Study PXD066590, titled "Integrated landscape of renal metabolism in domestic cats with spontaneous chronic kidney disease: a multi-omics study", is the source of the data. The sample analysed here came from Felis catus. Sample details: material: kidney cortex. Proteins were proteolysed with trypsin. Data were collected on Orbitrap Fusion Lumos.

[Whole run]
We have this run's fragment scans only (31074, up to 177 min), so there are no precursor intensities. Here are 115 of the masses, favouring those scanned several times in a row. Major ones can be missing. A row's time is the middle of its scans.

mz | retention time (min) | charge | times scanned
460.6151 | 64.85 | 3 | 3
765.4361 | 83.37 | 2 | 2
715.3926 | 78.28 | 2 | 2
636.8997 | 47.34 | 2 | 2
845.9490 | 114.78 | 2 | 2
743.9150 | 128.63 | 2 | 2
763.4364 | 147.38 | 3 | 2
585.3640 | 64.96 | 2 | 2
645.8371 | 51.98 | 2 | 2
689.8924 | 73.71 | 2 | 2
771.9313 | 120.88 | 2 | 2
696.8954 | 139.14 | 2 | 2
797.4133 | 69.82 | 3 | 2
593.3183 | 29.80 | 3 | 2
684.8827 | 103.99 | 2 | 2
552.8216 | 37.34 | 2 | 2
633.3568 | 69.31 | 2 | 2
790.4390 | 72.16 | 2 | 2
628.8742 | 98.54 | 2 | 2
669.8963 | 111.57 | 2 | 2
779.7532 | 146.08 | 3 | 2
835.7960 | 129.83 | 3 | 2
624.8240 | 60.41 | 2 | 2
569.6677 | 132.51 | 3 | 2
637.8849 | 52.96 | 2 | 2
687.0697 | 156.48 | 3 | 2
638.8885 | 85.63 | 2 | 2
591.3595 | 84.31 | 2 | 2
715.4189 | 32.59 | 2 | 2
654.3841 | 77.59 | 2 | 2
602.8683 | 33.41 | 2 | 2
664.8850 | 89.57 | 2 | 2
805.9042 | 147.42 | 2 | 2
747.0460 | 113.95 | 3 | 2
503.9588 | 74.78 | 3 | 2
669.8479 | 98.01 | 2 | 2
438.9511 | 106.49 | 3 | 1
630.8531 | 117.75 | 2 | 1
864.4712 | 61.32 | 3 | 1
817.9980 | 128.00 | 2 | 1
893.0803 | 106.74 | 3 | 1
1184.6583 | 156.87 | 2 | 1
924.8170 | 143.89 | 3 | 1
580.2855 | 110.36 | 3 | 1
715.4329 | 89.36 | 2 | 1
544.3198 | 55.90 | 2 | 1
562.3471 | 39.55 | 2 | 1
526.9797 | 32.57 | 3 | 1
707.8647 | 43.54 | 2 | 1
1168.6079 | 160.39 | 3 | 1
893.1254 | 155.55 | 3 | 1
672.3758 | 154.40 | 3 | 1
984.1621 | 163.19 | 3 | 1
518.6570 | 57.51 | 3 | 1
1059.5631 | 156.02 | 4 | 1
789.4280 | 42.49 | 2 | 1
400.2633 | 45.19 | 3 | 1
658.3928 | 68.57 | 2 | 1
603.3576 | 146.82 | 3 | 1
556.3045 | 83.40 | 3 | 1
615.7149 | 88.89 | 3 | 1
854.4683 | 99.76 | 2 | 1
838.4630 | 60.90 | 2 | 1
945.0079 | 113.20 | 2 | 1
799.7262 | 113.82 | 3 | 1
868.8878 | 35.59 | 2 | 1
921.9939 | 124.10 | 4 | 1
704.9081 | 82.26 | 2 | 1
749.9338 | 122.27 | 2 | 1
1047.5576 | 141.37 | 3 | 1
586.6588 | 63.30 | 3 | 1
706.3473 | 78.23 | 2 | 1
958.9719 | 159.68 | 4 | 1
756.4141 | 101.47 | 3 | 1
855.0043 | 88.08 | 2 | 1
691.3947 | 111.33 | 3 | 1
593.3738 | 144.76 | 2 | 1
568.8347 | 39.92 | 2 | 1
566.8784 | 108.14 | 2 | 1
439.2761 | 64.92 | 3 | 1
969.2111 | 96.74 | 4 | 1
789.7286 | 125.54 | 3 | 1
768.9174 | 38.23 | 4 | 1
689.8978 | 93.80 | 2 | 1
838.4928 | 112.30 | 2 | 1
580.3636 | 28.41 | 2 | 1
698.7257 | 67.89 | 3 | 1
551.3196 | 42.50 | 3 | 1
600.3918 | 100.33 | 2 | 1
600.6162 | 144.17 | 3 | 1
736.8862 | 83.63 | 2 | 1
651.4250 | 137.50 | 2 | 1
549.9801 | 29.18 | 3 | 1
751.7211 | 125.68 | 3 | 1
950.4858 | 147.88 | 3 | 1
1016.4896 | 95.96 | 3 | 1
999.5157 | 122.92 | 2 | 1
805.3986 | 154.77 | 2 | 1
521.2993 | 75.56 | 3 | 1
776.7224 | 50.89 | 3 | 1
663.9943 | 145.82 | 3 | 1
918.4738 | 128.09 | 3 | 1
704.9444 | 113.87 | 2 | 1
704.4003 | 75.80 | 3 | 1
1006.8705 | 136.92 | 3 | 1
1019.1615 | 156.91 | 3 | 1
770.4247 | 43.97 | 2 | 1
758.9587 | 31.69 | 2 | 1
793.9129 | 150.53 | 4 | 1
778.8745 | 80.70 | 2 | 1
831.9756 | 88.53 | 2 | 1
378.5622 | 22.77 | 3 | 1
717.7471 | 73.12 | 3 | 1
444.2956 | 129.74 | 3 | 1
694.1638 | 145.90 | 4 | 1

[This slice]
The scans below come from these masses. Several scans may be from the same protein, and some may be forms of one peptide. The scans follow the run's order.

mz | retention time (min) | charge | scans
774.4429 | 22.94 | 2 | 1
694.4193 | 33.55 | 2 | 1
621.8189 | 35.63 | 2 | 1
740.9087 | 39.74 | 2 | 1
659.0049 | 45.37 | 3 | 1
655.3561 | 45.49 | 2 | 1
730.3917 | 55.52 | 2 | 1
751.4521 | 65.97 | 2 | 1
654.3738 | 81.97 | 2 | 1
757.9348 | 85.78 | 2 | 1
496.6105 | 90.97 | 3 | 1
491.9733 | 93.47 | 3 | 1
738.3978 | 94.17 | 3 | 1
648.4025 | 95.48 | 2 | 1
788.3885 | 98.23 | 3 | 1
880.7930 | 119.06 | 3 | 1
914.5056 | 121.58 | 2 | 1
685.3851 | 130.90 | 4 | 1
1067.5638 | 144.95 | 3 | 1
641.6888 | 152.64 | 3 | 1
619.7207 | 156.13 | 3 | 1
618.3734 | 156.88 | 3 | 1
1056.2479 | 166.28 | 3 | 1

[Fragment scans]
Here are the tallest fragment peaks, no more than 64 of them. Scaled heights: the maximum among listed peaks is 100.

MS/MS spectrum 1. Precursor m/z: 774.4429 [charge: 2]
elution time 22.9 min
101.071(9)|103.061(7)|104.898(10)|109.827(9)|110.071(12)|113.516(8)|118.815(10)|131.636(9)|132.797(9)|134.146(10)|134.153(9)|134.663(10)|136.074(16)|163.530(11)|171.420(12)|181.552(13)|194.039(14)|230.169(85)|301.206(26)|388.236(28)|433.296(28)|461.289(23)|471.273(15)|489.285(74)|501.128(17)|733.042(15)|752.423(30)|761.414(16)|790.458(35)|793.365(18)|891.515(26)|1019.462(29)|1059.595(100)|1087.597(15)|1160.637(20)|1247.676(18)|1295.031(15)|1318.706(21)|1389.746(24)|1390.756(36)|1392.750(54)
Match: [+229.1629]-ASTPATGTAQGK[+229.1629]
P(correct): 99%
Could also be: n/a
Source protein: Ribosome receptor lysine/proline rich domain-containing protein (RRBP1, A0ABI7VW46)
Marked peaks: y2+ +GK[+229.1629] at 433.296, y6+ at 790.458, y9+ +PAT at 1059.595, y10+ +T at 1160.637, y11+ +S at 1247.676, b1+ +[+229.1629]-A at 301.206, b2+ +S at 388.236, b3+ +T at 489.285, b3-H2O+ at 471.273, a3+ at 461.289, immonium Q at 101.071, tag ion at 230.169

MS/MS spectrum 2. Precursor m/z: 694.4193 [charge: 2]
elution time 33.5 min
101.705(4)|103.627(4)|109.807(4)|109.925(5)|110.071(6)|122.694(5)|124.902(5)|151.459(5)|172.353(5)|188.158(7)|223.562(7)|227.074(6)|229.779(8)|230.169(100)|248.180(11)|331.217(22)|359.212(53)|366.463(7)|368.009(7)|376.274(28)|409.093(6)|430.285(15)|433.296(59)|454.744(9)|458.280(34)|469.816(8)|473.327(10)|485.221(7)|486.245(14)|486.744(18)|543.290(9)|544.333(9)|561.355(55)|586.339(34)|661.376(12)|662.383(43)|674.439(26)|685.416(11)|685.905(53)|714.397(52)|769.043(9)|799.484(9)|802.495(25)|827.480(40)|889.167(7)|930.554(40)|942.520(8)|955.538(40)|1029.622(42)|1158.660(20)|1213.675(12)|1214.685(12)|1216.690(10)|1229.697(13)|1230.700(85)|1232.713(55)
Match: [+229.1629]-EVQQLQGK[+229.1629]
P(correct): 99%
Could also be: n/a
Source protein: Ribosome receptor lysine/proline rich domain-containing protein (RRBP1, A0ABI7VW46)
Marked peaks: y1+ +K[+229.1629] at 376.274, y2+ +G at 433.296, y3+ +Q at 561.355, y4+ +L at 674.439, y5+ +Q at 802.495, y6+ +Q at 930.554, y7+ +V at 1029.622, b1+ +[+229.1629]-E at 359.212, b2+ +V at 458.280, b3+ +Q at 586.339, b4+ +Q at 714.397, b5+ +L at 827.480, b6+ +Q at 955.538, y3-NH3+ at 544.333, a1+ at 331.217, a2+ at 430.285, a5+ at 799.484, parent-H2O++ at 685.416, parent-NH3++ at 685.905, tag ion at 230.169

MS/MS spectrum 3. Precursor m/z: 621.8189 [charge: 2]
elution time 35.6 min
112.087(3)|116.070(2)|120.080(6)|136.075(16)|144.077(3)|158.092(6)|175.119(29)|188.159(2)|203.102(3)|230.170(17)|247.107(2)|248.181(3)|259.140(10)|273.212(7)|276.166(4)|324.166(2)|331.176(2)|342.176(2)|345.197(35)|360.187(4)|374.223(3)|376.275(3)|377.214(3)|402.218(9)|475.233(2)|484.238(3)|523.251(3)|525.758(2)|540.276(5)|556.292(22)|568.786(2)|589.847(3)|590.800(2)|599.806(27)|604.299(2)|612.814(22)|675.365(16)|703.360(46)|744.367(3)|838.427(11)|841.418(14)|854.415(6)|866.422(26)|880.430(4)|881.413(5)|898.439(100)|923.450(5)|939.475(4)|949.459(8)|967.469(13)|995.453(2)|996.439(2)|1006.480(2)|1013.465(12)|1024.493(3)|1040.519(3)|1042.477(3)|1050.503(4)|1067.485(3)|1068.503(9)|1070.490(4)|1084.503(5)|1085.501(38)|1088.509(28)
Match: [+229.1629]-DGPGFYTTR
P(correct): 99%
Could also be: n/a
Source protein: enoyl-CoA hydratase (HADHA, A0ABI7XMS2)
Marked peaks: y1+ +R at 175.119, y2+ +T at 276.166, y3+ +T at 377.214, y4+ +Y at 540.276, y6+ +GF at 744.367, y7+ +P at 841.418, y8+ +G at 898.439, b1+ +[+229.1629]-D at 345.197, b2+ +G at 402.218, b4+ +PG at 556.292, b5+ +F at 703.360, b6+ +Y at 866.422, b7+ +T at 967.469, y1-NH3+ at 158.092, y2-NH3+ at 259.140, y3-NH3+ at 360.187, y4-NH3+ at 523.251, y8-H2O+ at 880.430, y8-NH3+ at 881.413, b7-H2O+ at 949.459, b8-H2O+ at 1050.503, a2+ at 374.223, a5+ at 675.365, a6+ at 838.427, a7+ at 939.475, parent-H2O++ at 612.814, internal TT at 203.102, immonium R-NH3 at 112.087, immonium F at 120.080, immonium Y at 136.075, tag ion at 230.170

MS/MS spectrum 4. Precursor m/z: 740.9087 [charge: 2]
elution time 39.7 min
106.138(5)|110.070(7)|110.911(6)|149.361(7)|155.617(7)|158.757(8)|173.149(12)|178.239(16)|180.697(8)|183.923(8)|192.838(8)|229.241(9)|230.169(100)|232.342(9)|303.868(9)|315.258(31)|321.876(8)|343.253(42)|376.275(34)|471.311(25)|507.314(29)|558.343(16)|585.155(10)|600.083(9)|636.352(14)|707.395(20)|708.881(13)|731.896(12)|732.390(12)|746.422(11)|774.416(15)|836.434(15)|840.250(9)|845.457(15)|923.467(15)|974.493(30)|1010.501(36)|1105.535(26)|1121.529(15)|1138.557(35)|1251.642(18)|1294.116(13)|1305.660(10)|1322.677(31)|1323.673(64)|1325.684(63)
Match: [+229.1629]-LQSSEAEMK[+229.1629]
P(correct): 99%
Could also be: n/a
Source protein: Ribosome receptor lysine/proline rich domain-containing protein (RRBP1, A0ABI7VW46)
Marked peaks: y1+ +K[+229.1629] at 376.275, y2+ +M at 507.314, y3+ +E at 636.352, y4+ +A at 707.395, y5+ +E at 836.434, y6+ +S at 923.467, y7+ +S at 1010.501, y8+ +Q at 1138.557, b1+ +[+229.1629]-L at 343.253, b2+ +Q at 471.311, b3+ +S at 558.343, b5+ +SE at 774.416, b6+ +A at 845.457, b7+ +E at 974.493, b8+ +M at 1105.535, y8-NH3+ at 1121.529, a1+ at 315.258, a5+ at 746.422, parent-H2O++ at 731.896, parent-NH3++ at 732.390, tag ion at 230.169

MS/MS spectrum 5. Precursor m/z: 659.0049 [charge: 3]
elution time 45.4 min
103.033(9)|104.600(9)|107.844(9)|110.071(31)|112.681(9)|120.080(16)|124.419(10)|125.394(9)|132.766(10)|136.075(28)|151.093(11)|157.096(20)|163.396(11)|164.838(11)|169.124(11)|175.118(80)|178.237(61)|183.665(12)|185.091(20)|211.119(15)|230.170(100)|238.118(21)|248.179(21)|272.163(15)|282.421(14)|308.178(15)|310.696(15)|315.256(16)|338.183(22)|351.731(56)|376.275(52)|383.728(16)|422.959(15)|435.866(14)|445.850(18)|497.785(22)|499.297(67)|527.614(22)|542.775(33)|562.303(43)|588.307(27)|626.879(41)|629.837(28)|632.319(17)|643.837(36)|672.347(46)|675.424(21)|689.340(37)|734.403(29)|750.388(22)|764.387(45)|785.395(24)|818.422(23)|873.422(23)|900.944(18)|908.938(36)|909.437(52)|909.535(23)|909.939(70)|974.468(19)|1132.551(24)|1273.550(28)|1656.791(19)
Match: [+229.1629]-K[+229.1629]DYEEYGPSIC[+57.0215]R
P(correct): 99%
Could also be: n/a
Source protein: a variant or close relative of Actin related protein 3 (ACTR3, A0ABI7YX96)
Marked peaks: y1+ +R at 175.118, y5+ at 632.319, y6+ +G at 689.340, y10+ at 1273.550, b2++ +[+229.1629]-K[+229.1629]D at 351.731, b4++ +YE at 497.785, b5++ +E at 562.303, b6++ +Y at 643.837, b7++ +G at 672.347, b9++ +PS at 764.387, b11++ +IC[+57.0215] at 900.944, immonium Y at 136.075, tag ion at 230.170

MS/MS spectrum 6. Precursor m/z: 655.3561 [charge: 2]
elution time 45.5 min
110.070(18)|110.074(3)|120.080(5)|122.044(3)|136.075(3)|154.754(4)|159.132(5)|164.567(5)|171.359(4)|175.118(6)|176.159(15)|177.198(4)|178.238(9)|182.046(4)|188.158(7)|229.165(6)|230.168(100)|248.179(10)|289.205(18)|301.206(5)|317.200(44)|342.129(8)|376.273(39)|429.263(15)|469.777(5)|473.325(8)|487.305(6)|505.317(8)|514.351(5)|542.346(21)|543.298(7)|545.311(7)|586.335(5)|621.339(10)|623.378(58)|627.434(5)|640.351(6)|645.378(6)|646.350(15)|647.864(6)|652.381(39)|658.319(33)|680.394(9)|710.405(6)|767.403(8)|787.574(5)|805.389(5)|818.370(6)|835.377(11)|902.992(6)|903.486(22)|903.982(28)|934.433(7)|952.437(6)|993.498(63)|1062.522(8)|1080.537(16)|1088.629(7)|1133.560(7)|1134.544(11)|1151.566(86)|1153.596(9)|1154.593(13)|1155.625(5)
Match: [+229.1629]-SPEDFEK[+229.1629]
P(correct): 95%
Could also be: n/a
Source protein: Glucose-6-phosphate isomerase (GPI, A0ABI7XMM7)
Marked peaks: y1+ +K[+229.1629] at 376.273, y2+ +E at 505.317, y3+ +F at 652.381, y4+ +D at 767.403, y6+ +PE at 993.498, b1+ +[+229.1629]-S at 317.200, b3+ +PE at 543.298, b4+ +D at 658.319, b5+ +F at 805.389, b6+ +E at 934.433, y2-H2O+ at 487.305, a1+ at 289.205, parent-H2O++ at 646.350, internal PED at 342.129, immonium F at 120.080, tag ion at 230.168

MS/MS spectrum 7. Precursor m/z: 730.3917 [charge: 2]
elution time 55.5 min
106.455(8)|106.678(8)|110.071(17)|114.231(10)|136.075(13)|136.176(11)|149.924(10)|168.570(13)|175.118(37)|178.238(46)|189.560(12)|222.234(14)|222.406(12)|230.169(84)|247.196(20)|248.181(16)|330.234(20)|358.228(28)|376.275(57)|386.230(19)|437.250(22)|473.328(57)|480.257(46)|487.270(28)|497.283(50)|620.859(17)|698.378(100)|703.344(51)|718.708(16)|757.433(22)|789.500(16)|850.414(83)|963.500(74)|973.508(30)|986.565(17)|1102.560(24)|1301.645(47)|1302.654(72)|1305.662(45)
Match: [+229.1629]-QESEFLPPAGR
P(correct): 99%
Could also be: n/a
Source protein: Protein transport protein Sec31A (SEC31A, A0ABI7YDC4)
Marked peaks: y1+ +R at 175.118, y5+ at 497.283, y7+ +FL at 757.433, y9+ +SE at 973.508, y10+ +E at 1102.560, b1+ +[+229.1629]-Q at 358.228, b2+ +E at 487.270, b4+ +SE at 703.344, b5+ +F at 850.414, b6+ +L at 963.500, y5-NH3+ at 480.257, a1+ at 330.234, tag ion at 230.169

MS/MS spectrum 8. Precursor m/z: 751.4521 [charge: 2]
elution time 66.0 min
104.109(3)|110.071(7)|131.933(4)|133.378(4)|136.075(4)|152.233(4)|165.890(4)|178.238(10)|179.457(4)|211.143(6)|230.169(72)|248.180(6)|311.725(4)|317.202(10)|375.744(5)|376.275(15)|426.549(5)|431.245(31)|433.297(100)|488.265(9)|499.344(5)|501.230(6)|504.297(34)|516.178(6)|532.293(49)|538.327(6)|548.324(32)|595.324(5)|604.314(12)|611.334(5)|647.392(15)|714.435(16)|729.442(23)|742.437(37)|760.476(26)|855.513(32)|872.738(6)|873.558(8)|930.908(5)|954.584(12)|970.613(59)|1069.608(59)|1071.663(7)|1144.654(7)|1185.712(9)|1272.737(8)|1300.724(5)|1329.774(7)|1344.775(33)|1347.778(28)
Match: [+229.1629]-SNTPILVDGK[+229.1629]
P(correct): 99%
Could also be: n/a
Source protein: Glucose-6-phosphate isomerase (GPI, A0ABI7XMM7)
Marked peaks: y1+ +K[+229.1629] at 376.275, y2+ +G at 433.297, y3+ +D at 548.324, y4+ +V at 647.392, y5+ +L at 760.476, y6+ +I at 873.558, y7+ +P at 970.613, y8+ +T at 1071.663, y9+ +N at 1185.712, b1+ +[+229.1629]-S at 317.202, b2+ +N at 431.245, b3+ +T at 532.293, b6+ +PIL at 855.513, b7+ +V at 954.584, b8+ +D at 1069.608, b4-H2O+ at 611.334, a3+ at 504.297, internal PI at 211.143, tag ion at 230.169

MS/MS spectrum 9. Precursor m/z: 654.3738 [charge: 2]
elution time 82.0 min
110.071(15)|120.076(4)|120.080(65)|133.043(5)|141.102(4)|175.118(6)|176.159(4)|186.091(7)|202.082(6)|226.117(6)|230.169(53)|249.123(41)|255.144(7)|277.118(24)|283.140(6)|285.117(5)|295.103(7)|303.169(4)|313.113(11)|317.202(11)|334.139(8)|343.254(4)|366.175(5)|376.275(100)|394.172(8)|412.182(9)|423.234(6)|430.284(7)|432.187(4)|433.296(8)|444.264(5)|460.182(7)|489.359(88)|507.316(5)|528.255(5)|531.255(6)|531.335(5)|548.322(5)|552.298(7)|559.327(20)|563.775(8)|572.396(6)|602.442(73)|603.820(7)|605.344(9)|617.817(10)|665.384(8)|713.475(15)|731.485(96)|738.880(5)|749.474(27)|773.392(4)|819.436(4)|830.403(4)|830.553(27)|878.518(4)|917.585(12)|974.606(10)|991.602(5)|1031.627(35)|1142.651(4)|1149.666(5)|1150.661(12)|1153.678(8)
Match: FEGGSVELLK[+229.1629]
P(correct): 99%
Could also be: n/a
Source protein: enoyl-CoA hydratase (HADHA, A0ABI7XMS2)
Marked peaks: y1+ +K[+229.1629] at 376.275, y2+ +L at 489.359, y3+ +L at 602.442, y4+ +E at 731.485, y5+ +V at 830.553, y6+ +S at 917.585, y7+ +G at 974.606, y8+ +G at 1031.627, b2+ +FE at 277.118, b3+ +G at 334.139, y4-H2O+ at 713.475, y8-H2O++ at 507.316, y9-H2O+ at 1142.651, b5-H2O+ at 460.182, a2+ at 249.123, internal GGS at 202.082, immonium F at 120.080, tag ion at 230.169

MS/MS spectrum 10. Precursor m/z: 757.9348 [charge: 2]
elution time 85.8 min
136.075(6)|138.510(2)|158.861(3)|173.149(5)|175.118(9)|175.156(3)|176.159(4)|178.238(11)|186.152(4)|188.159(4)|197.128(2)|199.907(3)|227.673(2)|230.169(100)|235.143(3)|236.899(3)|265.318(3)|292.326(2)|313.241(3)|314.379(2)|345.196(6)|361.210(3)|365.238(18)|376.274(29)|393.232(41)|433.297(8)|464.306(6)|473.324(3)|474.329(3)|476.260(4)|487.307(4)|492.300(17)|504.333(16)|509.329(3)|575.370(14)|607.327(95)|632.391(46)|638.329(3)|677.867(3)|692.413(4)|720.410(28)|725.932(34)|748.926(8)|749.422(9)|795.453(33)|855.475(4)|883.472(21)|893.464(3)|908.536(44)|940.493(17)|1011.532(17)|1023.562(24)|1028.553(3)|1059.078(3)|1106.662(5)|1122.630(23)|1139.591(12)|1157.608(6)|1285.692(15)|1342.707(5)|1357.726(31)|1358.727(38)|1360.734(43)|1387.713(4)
Match: [+229.1629]-YVDLYGAQK[+229.1629]
P(correct): 99%
Could also be: n/a
Source protein: enoyl-CoA hydratase (HADHA, A0ABI7XMS2)
Marked peaks: y1+ +K[+229.1629] at 376.274, y2+ +Q at 504.333, y3+ +A at 575.370, y4+ +G at 632.391, y5+ +Y at 795.453, y6+ +L at 908.536, y7+ +D at 1023.562, y8+ +V at 1122.630, b1+ +[+229.1629]-Y at 393.232, b2+ +V at 492.300, b3+ +D at 607.327, b4+ +L at 720.410, b5+ +Y at 883.472, b6+ +G at 940.493, b7+ +A at 1011.532, b8+ +Q at 1139.591, y2-NH3+ at 487.307, a1+ at 365.238, a2+ at 464.306, a4+ at 692.413, a5+ at 855.475, parent-H2O++ at 748.926, parent-NH3++ at 749.422, immonium Y at 136.075, tag ion at 230.169

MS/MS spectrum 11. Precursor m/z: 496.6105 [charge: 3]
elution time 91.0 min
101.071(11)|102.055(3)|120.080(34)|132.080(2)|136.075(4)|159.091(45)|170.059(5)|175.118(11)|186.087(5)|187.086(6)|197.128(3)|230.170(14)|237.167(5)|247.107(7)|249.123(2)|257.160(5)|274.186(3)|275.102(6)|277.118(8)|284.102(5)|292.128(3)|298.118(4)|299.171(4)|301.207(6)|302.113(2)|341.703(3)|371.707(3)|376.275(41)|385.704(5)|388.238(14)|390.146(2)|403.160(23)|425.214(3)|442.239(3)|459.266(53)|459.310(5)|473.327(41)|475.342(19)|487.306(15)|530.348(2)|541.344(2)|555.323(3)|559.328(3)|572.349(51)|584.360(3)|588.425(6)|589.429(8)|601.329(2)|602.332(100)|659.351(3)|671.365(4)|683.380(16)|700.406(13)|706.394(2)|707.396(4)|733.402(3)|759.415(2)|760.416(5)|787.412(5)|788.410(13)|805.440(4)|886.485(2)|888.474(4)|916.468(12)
Match: [+229.1629]-ASVDWQIGQVR
P(correct): 99%
Could also be: n/a
Source protein: Argininosuccinate lyase (ASL, A0ABI7XTX6)
Marked peaks: y1+ +R at 175.118, y2+ +V at 274.186, y4+ +GQ at 459.266, y5+ +I at 572.349, y6+ +Q at 700.406, y7+ +W at 886.485, b1+ +[+229.1629]-A at 301.207, b2+ +S at 388.238, b3+ +V at 487.306, b4+ +D at 602.332, b5+ +W at 788.410, b6+ +Q at 916.468, y2-NH3+ at 257.160, y4-NH3+ at 442.239, y5-NH3+ at 555.323, y6-NH3+ at 683.380, a3+ at 459.310, a5+ at 760.416, a6+ at 888.474, internal GQ at 186.087, internal QIG at 299.171, internal DW at 302.113, immonium Q at 101.071, immonium W at 159.091, tag ion at 230.170

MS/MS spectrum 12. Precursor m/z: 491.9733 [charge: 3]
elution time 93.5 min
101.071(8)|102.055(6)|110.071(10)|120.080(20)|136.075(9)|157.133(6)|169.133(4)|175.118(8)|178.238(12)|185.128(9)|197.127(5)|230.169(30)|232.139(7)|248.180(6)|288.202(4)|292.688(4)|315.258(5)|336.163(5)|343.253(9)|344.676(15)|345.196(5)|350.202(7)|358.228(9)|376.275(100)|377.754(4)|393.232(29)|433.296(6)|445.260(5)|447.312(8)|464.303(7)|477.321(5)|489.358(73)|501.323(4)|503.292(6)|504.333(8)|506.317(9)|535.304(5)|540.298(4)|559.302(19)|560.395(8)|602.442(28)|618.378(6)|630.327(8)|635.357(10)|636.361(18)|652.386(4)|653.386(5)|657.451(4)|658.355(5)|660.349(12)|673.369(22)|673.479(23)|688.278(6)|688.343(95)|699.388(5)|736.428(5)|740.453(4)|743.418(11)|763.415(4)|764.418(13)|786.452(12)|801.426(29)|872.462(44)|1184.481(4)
Match: [+229.1629]-QSNELALLK[+229.1629]
P(correct): 99%
Could also be: n/a
Source protein: a variant or close relative of Ribosome receptor lysine/proline rich domain-containing protein (RRBP1, A0ABI7VW46)
Marked peaks: y1+ +K[+229.1629] at 376.275, y2+ +L at 489.358, y3+ +L at 602.442, y4+ +A at 673.479, b1+ +[+229.1629]-Q at 358.228, b2+ +S at 445.260, b3+ +N at 559.302, b4+ +E at 688.343, b5+ +L at 801.426, b6+ +A at 872.462, y7-H2O++ at 506.317, a4+ at 660.349, internal LA-CO at 157.133, internal LA at 185.128, immonium Q at 101.071, immonium E at 102.055, tag ion at 230.169

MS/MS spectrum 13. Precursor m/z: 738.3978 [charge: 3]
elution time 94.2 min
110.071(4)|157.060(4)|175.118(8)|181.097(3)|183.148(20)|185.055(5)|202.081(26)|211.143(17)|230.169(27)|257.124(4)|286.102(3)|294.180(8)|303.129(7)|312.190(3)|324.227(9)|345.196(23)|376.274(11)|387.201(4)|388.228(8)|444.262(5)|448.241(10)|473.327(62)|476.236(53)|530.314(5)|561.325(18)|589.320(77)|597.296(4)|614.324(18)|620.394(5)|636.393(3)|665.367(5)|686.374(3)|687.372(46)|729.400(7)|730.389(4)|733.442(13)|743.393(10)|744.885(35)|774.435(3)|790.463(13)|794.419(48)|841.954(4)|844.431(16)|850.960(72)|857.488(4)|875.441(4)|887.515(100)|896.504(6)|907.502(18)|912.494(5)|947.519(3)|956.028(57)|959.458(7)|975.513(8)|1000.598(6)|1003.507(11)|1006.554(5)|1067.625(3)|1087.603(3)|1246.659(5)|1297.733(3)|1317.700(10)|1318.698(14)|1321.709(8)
Match: SNTPILVDGK[+229.1629]DVMPEVNR
P(correct): 99%
Could also be: n/a
Source protein: Glucose-6-phosphate isomerase (GPI, A0ABI7XMM7)
Marked peaks: y1+ +R at 175.118, y3+ +VN at 388.228, y5+ +PE at 614.324, y7+ +VM at 844.431, y8+ +D at 959.458, y10++ +GK[+229.1629] at 687.372, y11++ +D at 744.885, y12++ +V at 794.419, y13++ +L at 850.960, y14++ +I at 907.502, y15++ +P at 956.028, y16++ +T at 1006.554, b2+ +SN at 202.081, b3+ +T at 303.129, y5-NH3+ at 597.296, y13-H2O++ at 841.954, y15-NH3++ at 947.519, b2-NH3+ at 185.055, b3-NH3+ at 286.102, internal TPI-H2O at 294.180, internal TPI at 312.190, internal PIL at 324.227, internal DGK[+229.1629] at 530.314, tag ion at 230.169

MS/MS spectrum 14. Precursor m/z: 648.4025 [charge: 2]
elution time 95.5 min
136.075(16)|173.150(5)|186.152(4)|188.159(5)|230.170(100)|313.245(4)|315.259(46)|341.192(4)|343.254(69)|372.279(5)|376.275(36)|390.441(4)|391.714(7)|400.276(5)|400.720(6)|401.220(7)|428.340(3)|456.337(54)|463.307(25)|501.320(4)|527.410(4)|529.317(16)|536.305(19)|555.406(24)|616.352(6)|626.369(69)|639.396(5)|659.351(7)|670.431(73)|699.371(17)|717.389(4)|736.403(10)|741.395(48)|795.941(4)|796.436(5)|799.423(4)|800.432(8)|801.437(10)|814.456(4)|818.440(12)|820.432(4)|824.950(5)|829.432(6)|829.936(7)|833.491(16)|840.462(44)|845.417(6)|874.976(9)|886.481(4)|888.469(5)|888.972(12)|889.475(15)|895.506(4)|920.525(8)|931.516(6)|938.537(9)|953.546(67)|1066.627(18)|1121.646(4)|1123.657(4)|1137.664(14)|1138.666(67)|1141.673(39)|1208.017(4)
Match: [+229.1629]-ILVDYSK[+229.1629]
P(correct): 99%
Could also be: n/a
Source protein: Glucose-6-phosphate isomerase (GPI, A0ABI7XMM7)
Marked peaks: y1+ +K[+229.1629] at 376.275, y2+ +S at 463.307, y3+ +Y at 626.369, y4+ +D at 741.395, y5+ +V at 840.462, y6+ +L at 953.546, b1+ +[+229.1629]-I at 343.254, b2+ +L at 456.337, b3+ +V at 555.406, b4+ +D at 670.431, b5+ +Y at 833.491, b6+ +S at 920.525, a1+ at 315.259, a2+ at 428.340, a3+ at 527.410, parent-H2O++ at 639.396, immonium Y at 136.075, tag ion at 230.170

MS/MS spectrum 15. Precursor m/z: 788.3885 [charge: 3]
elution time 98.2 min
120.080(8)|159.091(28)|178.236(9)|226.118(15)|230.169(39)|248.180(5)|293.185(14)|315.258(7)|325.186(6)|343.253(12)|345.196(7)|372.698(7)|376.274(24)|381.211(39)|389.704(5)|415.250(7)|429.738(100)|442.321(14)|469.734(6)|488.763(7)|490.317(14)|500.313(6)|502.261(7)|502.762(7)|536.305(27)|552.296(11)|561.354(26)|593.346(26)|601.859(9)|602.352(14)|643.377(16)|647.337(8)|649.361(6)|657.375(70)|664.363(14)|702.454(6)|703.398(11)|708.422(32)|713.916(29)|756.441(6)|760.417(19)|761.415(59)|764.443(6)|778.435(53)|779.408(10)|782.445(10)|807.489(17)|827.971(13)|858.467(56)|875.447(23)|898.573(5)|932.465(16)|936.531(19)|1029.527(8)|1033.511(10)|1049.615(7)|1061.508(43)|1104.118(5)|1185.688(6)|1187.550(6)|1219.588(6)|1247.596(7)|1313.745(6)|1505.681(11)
Match: [+229.1629]-LVC[+57.0215]TGN[+0.9840]GEWSGNPPQC[+57.0215]K[+229.1629]
P(correct): 99%
Could also be: n/a
Source protein: Membrane cofactor protein (LOC102899273, A0ABI7W837)
Marked peaks: y1+ +K[+229.1629] at 376.274, y2+ +C[+57.0215] at 536.305, y3+ +Q at 664.363, y4+ +P at 761.415, y4++ at 381.211, y5+ +P at 858.467, y5++ at 429.738, y7+ +GN at 1029.527, b1+ +[+229.1629]-L at 343.253, b2+ +V at 442.321, b3+ +C[+57.0215] at 602.352, b4+ +T at 703.398, b5+ +G at 760.417, b6+ +N[+0.9840] at 875.447, b7+ +G at 932.465, b8+ +E at 1061.508, b9+ +W at 1247.596, b12+ +SGN at 1505.681, y3-NH3+ at 647.337, y4-NH3++ at 372.698, a1+ at 315.258, a8+ at 1033.511, a9+ at 1219.588, internal PQ at 226.118, immonium W at 159.091, tag ion at 230.169

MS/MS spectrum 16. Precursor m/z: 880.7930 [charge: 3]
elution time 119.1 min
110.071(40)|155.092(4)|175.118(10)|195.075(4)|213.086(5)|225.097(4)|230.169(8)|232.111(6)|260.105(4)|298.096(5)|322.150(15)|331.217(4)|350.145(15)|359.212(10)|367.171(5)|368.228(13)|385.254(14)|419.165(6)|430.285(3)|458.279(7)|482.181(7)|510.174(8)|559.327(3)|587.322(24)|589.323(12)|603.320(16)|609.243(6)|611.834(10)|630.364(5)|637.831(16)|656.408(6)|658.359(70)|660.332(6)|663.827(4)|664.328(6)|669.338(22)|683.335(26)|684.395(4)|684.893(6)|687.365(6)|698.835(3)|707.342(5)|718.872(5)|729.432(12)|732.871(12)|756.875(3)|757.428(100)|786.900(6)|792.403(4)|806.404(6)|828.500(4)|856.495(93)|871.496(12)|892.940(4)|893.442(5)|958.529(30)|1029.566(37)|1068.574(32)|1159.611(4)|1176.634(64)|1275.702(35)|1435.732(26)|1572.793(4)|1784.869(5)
Match: [+229.1629]-EVEAVVPDHC[+57.0215]VFASNTSALPIR
P(correct): 99%
Could also be: n/a
Source protein: enoyl-CoA hydratase (HADHA, A0ABI7XMS2)
Marked peaks: y1+ +R at 175.118, y3+ +PI at 385.254, y6+ +SAL at 656.408, y8+ +NT at 871.496, y9+ +S at 958.529, y10+ +A at 1029.566, y11+ +F at 1176.634, y12+ +V at 1275.702, y13+ +C[+57.0215] at 1435.732, y14+ +H at 1572.793, y14++ at 786.900, y16+ +PD at 1784.869, y16++ at 892.940, b1+ +[+229.1629]-E at 359.212, b2+ +V at 458.279, b3+ +E at 587.322, b4+ +A at 658.359, b5+ +V at 757.428, b6+ +V at 856.495, b8+ +PD at 1068.574, b9++ +H at 603.320, b10++ +C[+57.0215] at 683.335, b11++ +V at 732.871, b12++ +F at 806.404, y3-NH3+ at 368.228, y11-NH3+ at 1159.611, a1+ at 331.217, a2+ at 430.285, a3+ at 559.327, a4+ at 630.364, a5+ at 729.432, a6+ at 828.500, internal PD at 213.086, internal C[+57.0215]V-CO at 232.111, internal C[+57.0215]V at 260.105, internal HC[+57.0215] at 298.096, internal PDH at 350.145, internal PDHC[+57.0215] at 510.174, internal PDHC[+57.0215]V at 609.243, immonium H at 110.071, tag ion at 230.169, y16++ 13C at 893.442

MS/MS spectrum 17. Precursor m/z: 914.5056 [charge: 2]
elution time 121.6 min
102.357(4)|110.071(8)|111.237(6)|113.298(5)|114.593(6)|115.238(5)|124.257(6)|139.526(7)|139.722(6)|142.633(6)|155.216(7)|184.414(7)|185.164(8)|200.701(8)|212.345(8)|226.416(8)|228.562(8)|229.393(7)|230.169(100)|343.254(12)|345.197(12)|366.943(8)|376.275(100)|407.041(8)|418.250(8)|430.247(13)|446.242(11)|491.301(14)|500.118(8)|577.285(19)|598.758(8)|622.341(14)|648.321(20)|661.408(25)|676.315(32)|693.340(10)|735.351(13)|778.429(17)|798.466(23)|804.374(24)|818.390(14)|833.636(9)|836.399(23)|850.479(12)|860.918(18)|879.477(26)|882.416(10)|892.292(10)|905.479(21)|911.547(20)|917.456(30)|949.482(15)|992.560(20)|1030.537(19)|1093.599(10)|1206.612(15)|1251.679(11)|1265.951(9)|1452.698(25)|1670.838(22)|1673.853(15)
Match: [+229.1629]-AEMDQILHGLDK[+229.1629]
P(correct): 99%
Could also be: n/a
Source protein: Argininosuccinate lyase (ASL, A0ABI7XTX6)
Marked peaks: y1+ +K[+229.1629] at 376.275, y2+ +D at 491.301, y4+ +GL at 661.408, y5+ +H at 798.466, y6+ +L at 911.547, b2+ +[+229.1629]-AE at 430.247, b4+ +MD at 676.315, b5+ +Q at 804.374, b6+ +I at 917.456, b7+ +L at 1030.537, b9-H2O+ at 1206.612, a4+ at 648.321, immonium H at 110.071, tag ion at 230.169

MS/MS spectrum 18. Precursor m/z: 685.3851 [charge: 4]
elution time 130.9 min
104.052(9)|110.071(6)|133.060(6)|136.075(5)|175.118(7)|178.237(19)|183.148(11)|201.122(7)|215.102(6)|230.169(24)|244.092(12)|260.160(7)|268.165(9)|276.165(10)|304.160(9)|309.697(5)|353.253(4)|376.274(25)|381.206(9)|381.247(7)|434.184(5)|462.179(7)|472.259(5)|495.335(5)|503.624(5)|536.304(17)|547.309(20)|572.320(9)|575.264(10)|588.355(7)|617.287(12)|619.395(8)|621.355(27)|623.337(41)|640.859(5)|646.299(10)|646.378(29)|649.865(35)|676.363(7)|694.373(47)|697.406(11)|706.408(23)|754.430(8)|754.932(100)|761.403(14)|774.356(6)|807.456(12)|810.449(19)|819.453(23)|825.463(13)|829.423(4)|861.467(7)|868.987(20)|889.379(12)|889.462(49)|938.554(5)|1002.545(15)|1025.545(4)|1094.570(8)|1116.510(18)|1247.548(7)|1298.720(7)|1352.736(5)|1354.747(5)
Match: [+229.1629]-M[+15.9949]GLVDQLVEPLGPGLK[+229.1629]PSEER
P(correct): 99%
Could also be: n/a
Source protein: enoyl-CoA hydratase (HADHA, A0ABI7XMS2)
Marked peaks: y1+ +R at 175.118, y2+ +E at 304.160, y5+ +PSE at 617.287, y9++ at 621.355, y10+ +G at 1298.720, y10++ at 649.865, y11++ +L at 706.408, y12++ +P at 754.932, y12+++ at 503.624, y13++ +E at 819.453, y14++ +V at 868.987, b3+ +[+229.1629]-M[+15.9949]GL at 547.309, b4+ +V at 646.378, b5+ +D at 761.403, b6+ +Q at 889.462, b7+ +L at 1002.545, y10-H2O++ at 640.859, y11-H2O++ at 697.406, y13-H2O++ at 810.449, b6-CH4SO+ at 825.463, a6+ at 861.467, internal VD at 215.102, internal DQ at 244.092, internal PLG at 268.165, immonium M at 104.052, tag ion at 230.169

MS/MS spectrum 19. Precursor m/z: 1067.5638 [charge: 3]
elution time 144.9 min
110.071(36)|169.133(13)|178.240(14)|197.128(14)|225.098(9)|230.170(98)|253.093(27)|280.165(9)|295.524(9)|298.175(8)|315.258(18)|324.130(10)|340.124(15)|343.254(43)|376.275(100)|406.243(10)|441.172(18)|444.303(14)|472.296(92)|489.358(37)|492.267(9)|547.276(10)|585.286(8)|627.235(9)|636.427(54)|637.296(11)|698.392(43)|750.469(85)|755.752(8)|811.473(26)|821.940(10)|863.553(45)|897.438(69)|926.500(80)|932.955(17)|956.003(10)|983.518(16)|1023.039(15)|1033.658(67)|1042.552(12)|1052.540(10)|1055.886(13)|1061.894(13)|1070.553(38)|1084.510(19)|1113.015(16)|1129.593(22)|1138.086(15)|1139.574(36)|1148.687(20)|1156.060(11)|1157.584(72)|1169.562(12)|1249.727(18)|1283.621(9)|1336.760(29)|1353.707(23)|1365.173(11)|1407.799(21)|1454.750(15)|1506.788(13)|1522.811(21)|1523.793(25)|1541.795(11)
Match: [+229.1629]-IEPELDGSSPVTSHDASTN[+0.9840]GLINFIK[+229.1629]
P(correct): 99%
Could also be: n/a
Source protein: Glucose-6-phosphate isomerase (GPI, A0ABI7XMM7)
Marked peaks: y1+ +K[+229.1629] at 376.275, y2+ +I at 489.358, y3+ +F at 636.427, y4+ +N at 750.469, y5+ +I at 863.553, y7+ +GL at 1033.658, y8+ +N[+0.9840] at 1148.687, y9+ +T at 1249.727, y10+ +S at 1336.760, y11+ +A at 1407.799, y20++ at 1138.086, b1+ +[+229.1629]-I at 343.254, b2+ +E at 472.296, b4+ +PE at 698.392, b5+ +L at 811.473, b6+ +D at 926.500, b7+ +G at 983.518, b8+ +S at 1070.553, b9+ +S at 1157.584, b11+ +PV at 1353.707, b12+ +T at 1454.750, b13+ +S at 1541.795, b15++ +HD at 897.438, b16++ +A at 932.955, b19++ +STN[+0.9840] at 1084.510, b20++ +G at 1113.015, b21++ +L at 1169.562, y13-NH3++ at 821.940, b8-H2O+ at 1052.540, b9-H2O+ at 1139.574, a1+ at 315.258, a2+ at 444.303, a8+ at 1042.552, a9+ at 1129.593, internal PV-CO at 169.133, internal PV at 197.128, internal SH at 225.098, internal HD at 253.093, internal PVT-H2O at 280.165, internal PVT at 298.175, internal HDA at 324.130, internal SHD at 340.124, internal TSHD at 441.172, internal PVTSHD at 637.296, immonium H at 110.071, tag ion at 230.170

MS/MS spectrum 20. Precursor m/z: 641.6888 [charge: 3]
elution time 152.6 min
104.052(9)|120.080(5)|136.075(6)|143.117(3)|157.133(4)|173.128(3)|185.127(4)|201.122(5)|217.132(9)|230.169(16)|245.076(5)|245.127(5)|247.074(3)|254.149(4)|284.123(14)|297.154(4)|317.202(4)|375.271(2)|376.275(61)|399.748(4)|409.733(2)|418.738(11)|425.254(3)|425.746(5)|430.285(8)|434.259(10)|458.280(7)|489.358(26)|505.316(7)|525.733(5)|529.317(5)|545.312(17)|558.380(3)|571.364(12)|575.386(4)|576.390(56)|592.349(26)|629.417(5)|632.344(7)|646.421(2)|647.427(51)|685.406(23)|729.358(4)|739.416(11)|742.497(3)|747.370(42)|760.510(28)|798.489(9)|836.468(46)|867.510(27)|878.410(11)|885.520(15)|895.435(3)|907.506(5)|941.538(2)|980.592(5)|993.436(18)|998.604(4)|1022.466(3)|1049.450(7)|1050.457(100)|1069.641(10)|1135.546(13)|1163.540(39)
Match: [+229.1629]-SLN[+0.9840]SDMDGILASLK[+229.1629]
P(correct): 99%
Could also be: n/a
Source protein: enoyl-CoA hydratase (HADHA, A0ABI7XMS2)
Marked peaks: y1+ +K[+229.1629] at 376.275, y2+ +L at 489.358, y3+ +S at 576.390, y4+ +A at 647.427, y5+ +L at 760.510, b1+ +[+229.1629]-S at 317.202, b2+ +L at 430.285, b3+ +N[+0.9840] at 545.312, b4+ +S at 632.344, b5+ +D at 747.370, b6+ +M at 878.410, b7+ +D at 993.436, b8+ +G at 1050.457, b9+ +I at 1163.540, y3-H2O+ at 558.380, y4-H2O+ at 629.417, y5-H2O+ at 742.497, b5-H2O+ at 729.358, a8+ at 1022.466, a9+ at 1135.546, internal LA-CO at 157.133, internal SL-CO at 173.128, internal LA at 185.127, internal SL at 201.122, internal DM at 247.074, immonium M at 104.052, tag ion at 230.169

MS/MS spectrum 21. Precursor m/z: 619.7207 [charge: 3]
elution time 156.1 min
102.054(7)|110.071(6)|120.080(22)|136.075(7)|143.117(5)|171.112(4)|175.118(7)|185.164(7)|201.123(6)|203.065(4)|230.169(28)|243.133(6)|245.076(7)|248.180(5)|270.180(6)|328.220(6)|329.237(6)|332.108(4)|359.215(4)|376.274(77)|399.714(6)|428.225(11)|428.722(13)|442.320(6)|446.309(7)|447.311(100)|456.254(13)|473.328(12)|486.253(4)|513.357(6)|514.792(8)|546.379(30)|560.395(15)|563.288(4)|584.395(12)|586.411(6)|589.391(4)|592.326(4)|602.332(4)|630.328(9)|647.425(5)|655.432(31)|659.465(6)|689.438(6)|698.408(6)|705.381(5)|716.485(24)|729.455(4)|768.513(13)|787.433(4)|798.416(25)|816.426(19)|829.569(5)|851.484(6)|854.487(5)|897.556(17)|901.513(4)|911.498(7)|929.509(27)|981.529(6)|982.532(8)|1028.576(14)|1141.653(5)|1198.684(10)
Match: [+229.1629]-VGEDVSLVLGIVAK[+229.1629]
P(correct): 99%
Could also be: n/a
Source protein: NLR family member X1 (NLRX1, A0ABI7XRU9)
Marked peaks: y1+ +K[+229.1629] at 376.274, y2+ +A at 447.311, y3+ +V at 546.379, y4+ +I at 659.465, y5+ +G at 716.485, y6+ +L at 829.569, b1+ +[+229.1629]-V at 329.237, b4+ +GED at 630.328, b6+ +VS at 816.426, b7+ +L at 929.509, b8+ +V at 1028.576, b9+ +L at 1141.653, b10+ +G at 1198.684, b6-H2O+ at 798.416, b7-H2O+ at 911.498, a4+ at 602.332, a7+ at 901.513, internal LG-CO at 143.117, internal LG at 171.112, internal SL at 201.123, internal ED at 245.076, internal VLG at 270.180, immonium E at 102.054, tag ion at 230.169

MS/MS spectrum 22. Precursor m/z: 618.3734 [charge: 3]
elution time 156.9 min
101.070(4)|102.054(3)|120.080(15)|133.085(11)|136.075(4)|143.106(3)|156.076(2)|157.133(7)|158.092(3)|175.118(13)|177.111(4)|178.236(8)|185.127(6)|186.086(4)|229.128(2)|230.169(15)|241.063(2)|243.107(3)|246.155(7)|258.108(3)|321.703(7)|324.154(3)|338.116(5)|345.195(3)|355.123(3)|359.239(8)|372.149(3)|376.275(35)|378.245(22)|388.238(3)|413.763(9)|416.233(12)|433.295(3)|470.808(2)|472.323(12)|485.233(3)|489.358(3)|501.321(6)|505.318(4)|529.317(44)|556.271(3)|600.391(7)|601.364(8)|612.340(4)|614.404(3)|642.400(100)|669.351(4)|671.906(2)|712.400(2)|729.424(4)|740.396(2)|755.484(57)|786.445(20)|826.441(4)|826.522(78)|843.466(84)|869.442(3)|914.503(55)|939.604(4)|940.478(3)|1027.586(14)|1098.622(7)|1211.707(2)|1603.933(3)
Match: [+229.1629]-DAIILAIAGGQELLAR
P(correct): 99%
Could also be: n/a
Source protein: Protein transport protein Sec31A (SEC31A, A0ABI7YDC4)
Marked peaks: y1+ +R at 175.118, y2+ +A at 246.155, y3+ +L at 359.239, y4+ +L at 472.323, y5+ +E at 601.364, y6+ +Q at 729.424, y7+ +G at 786.445, y8+ +G at 843.466, y9+ +A at 914.503, y10+ +I at 1027.586, y11+ +A at 1098.622, y12+ +L at 1211.707, b1+ +[+229.1629]-D at 345.195, b2+ +A at 416.233, b3+ +I at 529.317, b4+ +I at 642.400, b5+ +L at 755.484, b6+ +A at 826.522, b7+ +I at 939.604, y1-NH3+ at 158.092, y2-NH3+ at 229.128, y6-NH3+ at 712.400, y8-NH3+ at 826.441, a2+ at 388.238, a3+ at 501.321, a4+ at 614.404, internal AI-CO at 157.133, internal AI at 185.127, internal GQ at 186.086, internal GGQ at 243.107, internal QE at 258.108, internal GGQE at 372.149, immonium Q at 101.070, immonium E at 102.054, tag ion at 230.169

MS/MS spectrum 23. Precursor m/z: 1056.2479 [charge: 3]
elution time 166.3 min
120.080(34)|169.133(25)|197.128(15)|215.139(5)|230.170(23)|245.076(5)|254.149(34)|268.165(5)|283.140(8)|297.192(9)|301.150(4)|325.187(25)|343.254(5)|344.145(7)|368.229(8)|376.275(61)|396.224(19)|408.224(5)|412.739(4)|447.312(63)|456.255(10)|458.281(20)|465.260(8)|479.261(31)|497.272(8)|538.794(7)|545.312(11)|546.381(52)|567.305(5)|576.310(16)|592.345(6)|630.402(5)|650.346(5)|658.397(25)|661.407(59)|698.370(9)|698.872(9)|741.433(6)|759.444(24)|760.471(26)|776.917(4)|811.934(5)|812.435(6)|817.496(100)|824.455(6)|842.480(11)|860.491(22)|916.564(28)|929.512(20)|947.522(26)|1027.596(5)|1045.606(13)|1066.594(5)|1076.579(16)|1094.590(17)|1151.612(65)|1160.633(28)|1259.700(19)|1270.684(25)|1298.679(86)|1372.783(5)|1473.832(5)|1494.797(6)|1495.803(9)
Match: [+229.1629]-LDSLTTSFGFPVGAATLVDEVGVDVAK[+229.1629]
P(correct): 99%
Could also be: n/a
Source protein: enoyl-CoA hydratase (HADHA, A0ABI7XMS2)
Marked peaks: y1+ +K[+229.1629] at 376.275, y2+ +A at 447.312, y3+ +V at 546.381, y4+ +D at 661.407, y5+ +V at 760.471, y6+ +G at 817.496, y7+ +V at 916.564, y8+ +E at 1045.606, y9+ +D at 1160.633, y10+ +V at 1259.700, y11+ +L at 1372.783, y12+ +T at 1473.832, b1+ +[+229.1629]-L at 343.254, b2+ +D at 458.281, b3+ +S at 545.312, b4+ +L at 658.397, b5+ +T at 759.444, b6+ +T at 860.491, b7+ +S at 947.522, b8+ +F at 1094.590, b9+ +G at 1151.612, b10+ +F at 1298.679, b12+ +PV at 1494.797, y8-H2O+ at 1027.596, b5-H2O+ at 741.433, b6-H2O+ at 842.480, b7-H2O+ at 929.512, b8-H2O+ at 1076.579, a4+ at 630.402, a8+ at 1066.594, a10+ at 1270.684, internal PV-CO at 169.133, internal PV at 197.128, internal LT at 215.139, internal DE at 245.076, internal PVG at 254.149, internal GAAT at 301.150, internal PVGA at 325.187, internal VDE at 344.145, internal PVGAA at 396.224, internal PVGAAT at 497.272, immonium F at 120.080, tag ion at 230.170, b12+ 13C at 1495.803

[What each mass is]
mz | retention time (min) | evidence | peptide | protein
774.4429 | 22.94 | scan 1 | [+229.1629]-ASTPATGTAQGK[+229.1629] | RRBP1
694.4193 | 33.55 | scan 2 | [+229.1629]-EVQQLQGK[+229.1629] | RRBP1
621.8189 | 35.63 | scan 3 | [+229.1629]-DGPGFYTTR | HADHA
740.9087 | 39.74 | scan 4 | [+229.1629]-LQSSEAEMK[+229.1629] | RRBP1
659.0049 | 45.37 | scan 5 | [+229.1629]-K[+229.1629]DYEEYGPSIC[+57.0215]R | a variant or close relative of ACTR3
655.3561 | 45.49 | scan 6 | [+229.1629]-SPEDFEK[+229.1629] | GPI
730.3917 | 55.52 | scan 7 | [+229.1629]-QESEFLPPAGR | SEC31A
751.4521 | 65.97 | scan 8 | [+229.1629]-SNTPILVDGK[+229.1629] | GPI
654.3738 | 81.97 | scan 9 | FEGGSVELLK[+229.1629] | HADHA
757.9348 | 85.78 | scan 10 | [+229.1629]-YVDLYGAQK[+229.1629] | HADHA
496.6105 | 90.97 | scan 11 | [+229.1629]-ASVDWQIGQVR | ASL
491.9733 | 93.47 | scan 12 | [+229.1629]-QSNELALLK[+229.1629] | a variant or close relative of RRBP1
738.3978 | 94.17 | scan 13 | SNTPILVDGK[+229.1629]DVMPEVNR | GPI
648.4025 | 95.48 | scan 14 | [+229.1629]-ILVDYSK[+229.1629] | GPI
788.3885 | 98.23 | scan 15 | [+229.1629]-LVC[+57.0215]TGN[+0.9840]GEWSGNPPQC[+57.0215]K[+229.1629] | Membrane cofactor protein (A0ABI7W837)
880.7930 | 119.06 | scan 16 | [+229.1629]-EVEAVVPDHC[+57.0215]VFASNTSALPIR | HADHA
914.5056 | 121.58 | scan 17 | [+229.1629]-AEMDQILHGLDK[+229.1629] | ASL
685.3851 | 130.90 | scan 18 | [+229.1629]-M[+15.9949]GLVDQLVEPLGPGLK[+229.1629]PSEER | HADHA
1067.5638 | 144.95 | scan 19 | [+229.1629]-IEPELDGSSPVTSHDASTN[+0.9840]GLINFIK[+229.1629] | GPI
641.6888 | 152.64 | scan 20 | [+229.1629]-SLN[+0.9840]SDMDGILASLK[+229.1629] | HADHA
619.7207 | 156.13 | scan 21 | [+229.1629]-VGEDVSLVLGIVAK[+229.1629] | NLRX1
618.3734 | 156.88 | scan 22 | [+229.1629]-DAIILAIAGGQELLAR | SEC31A
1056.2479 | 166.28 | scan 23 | [+229.1629]-LDSLTTSFGFPVGAATLVDEVGVDVAK[+229.1629] | HADHA

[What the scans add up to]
- Scans 1, 2, 4 and 12: 4 peptides of Ribosome receptor lysine/proline rich domain-containing protein (RRBP1, A0ABI7VW46) or of its close relatives.
- Scans 3, 9, 10, 16, 18, 20 and 23: 7 peptides of enoyl-CoA hydratase (HADHA, A0ABI7XMS2). These scans cover residues 215-235, 461-482, 541-549, 571-597, 611-620, 647-660 and 748-756 of its 791 residues.
- Scans 6, 8, 13, 14 and 19: 5 peptides of Glucose-6-phosphate isomerase (GPI, A0ABI7XMM7). These scans cover residues 131-137, 187-204, 535-541 and 605-630 of its 638 residues.
- Scans 7 and 22: 2 peptides of Protein transport protein Sec31A (SEC31A, A0ABI7YDC4). These scans cover residues 523-533 and 571-586 of its 1195 residues.
- Scans 11 and 17: 2 peptides of Argininosuccinate lyase (ASL, A0ABI7XTX6). These scans cover residues 58-69 and 446-456 of its 464 residues.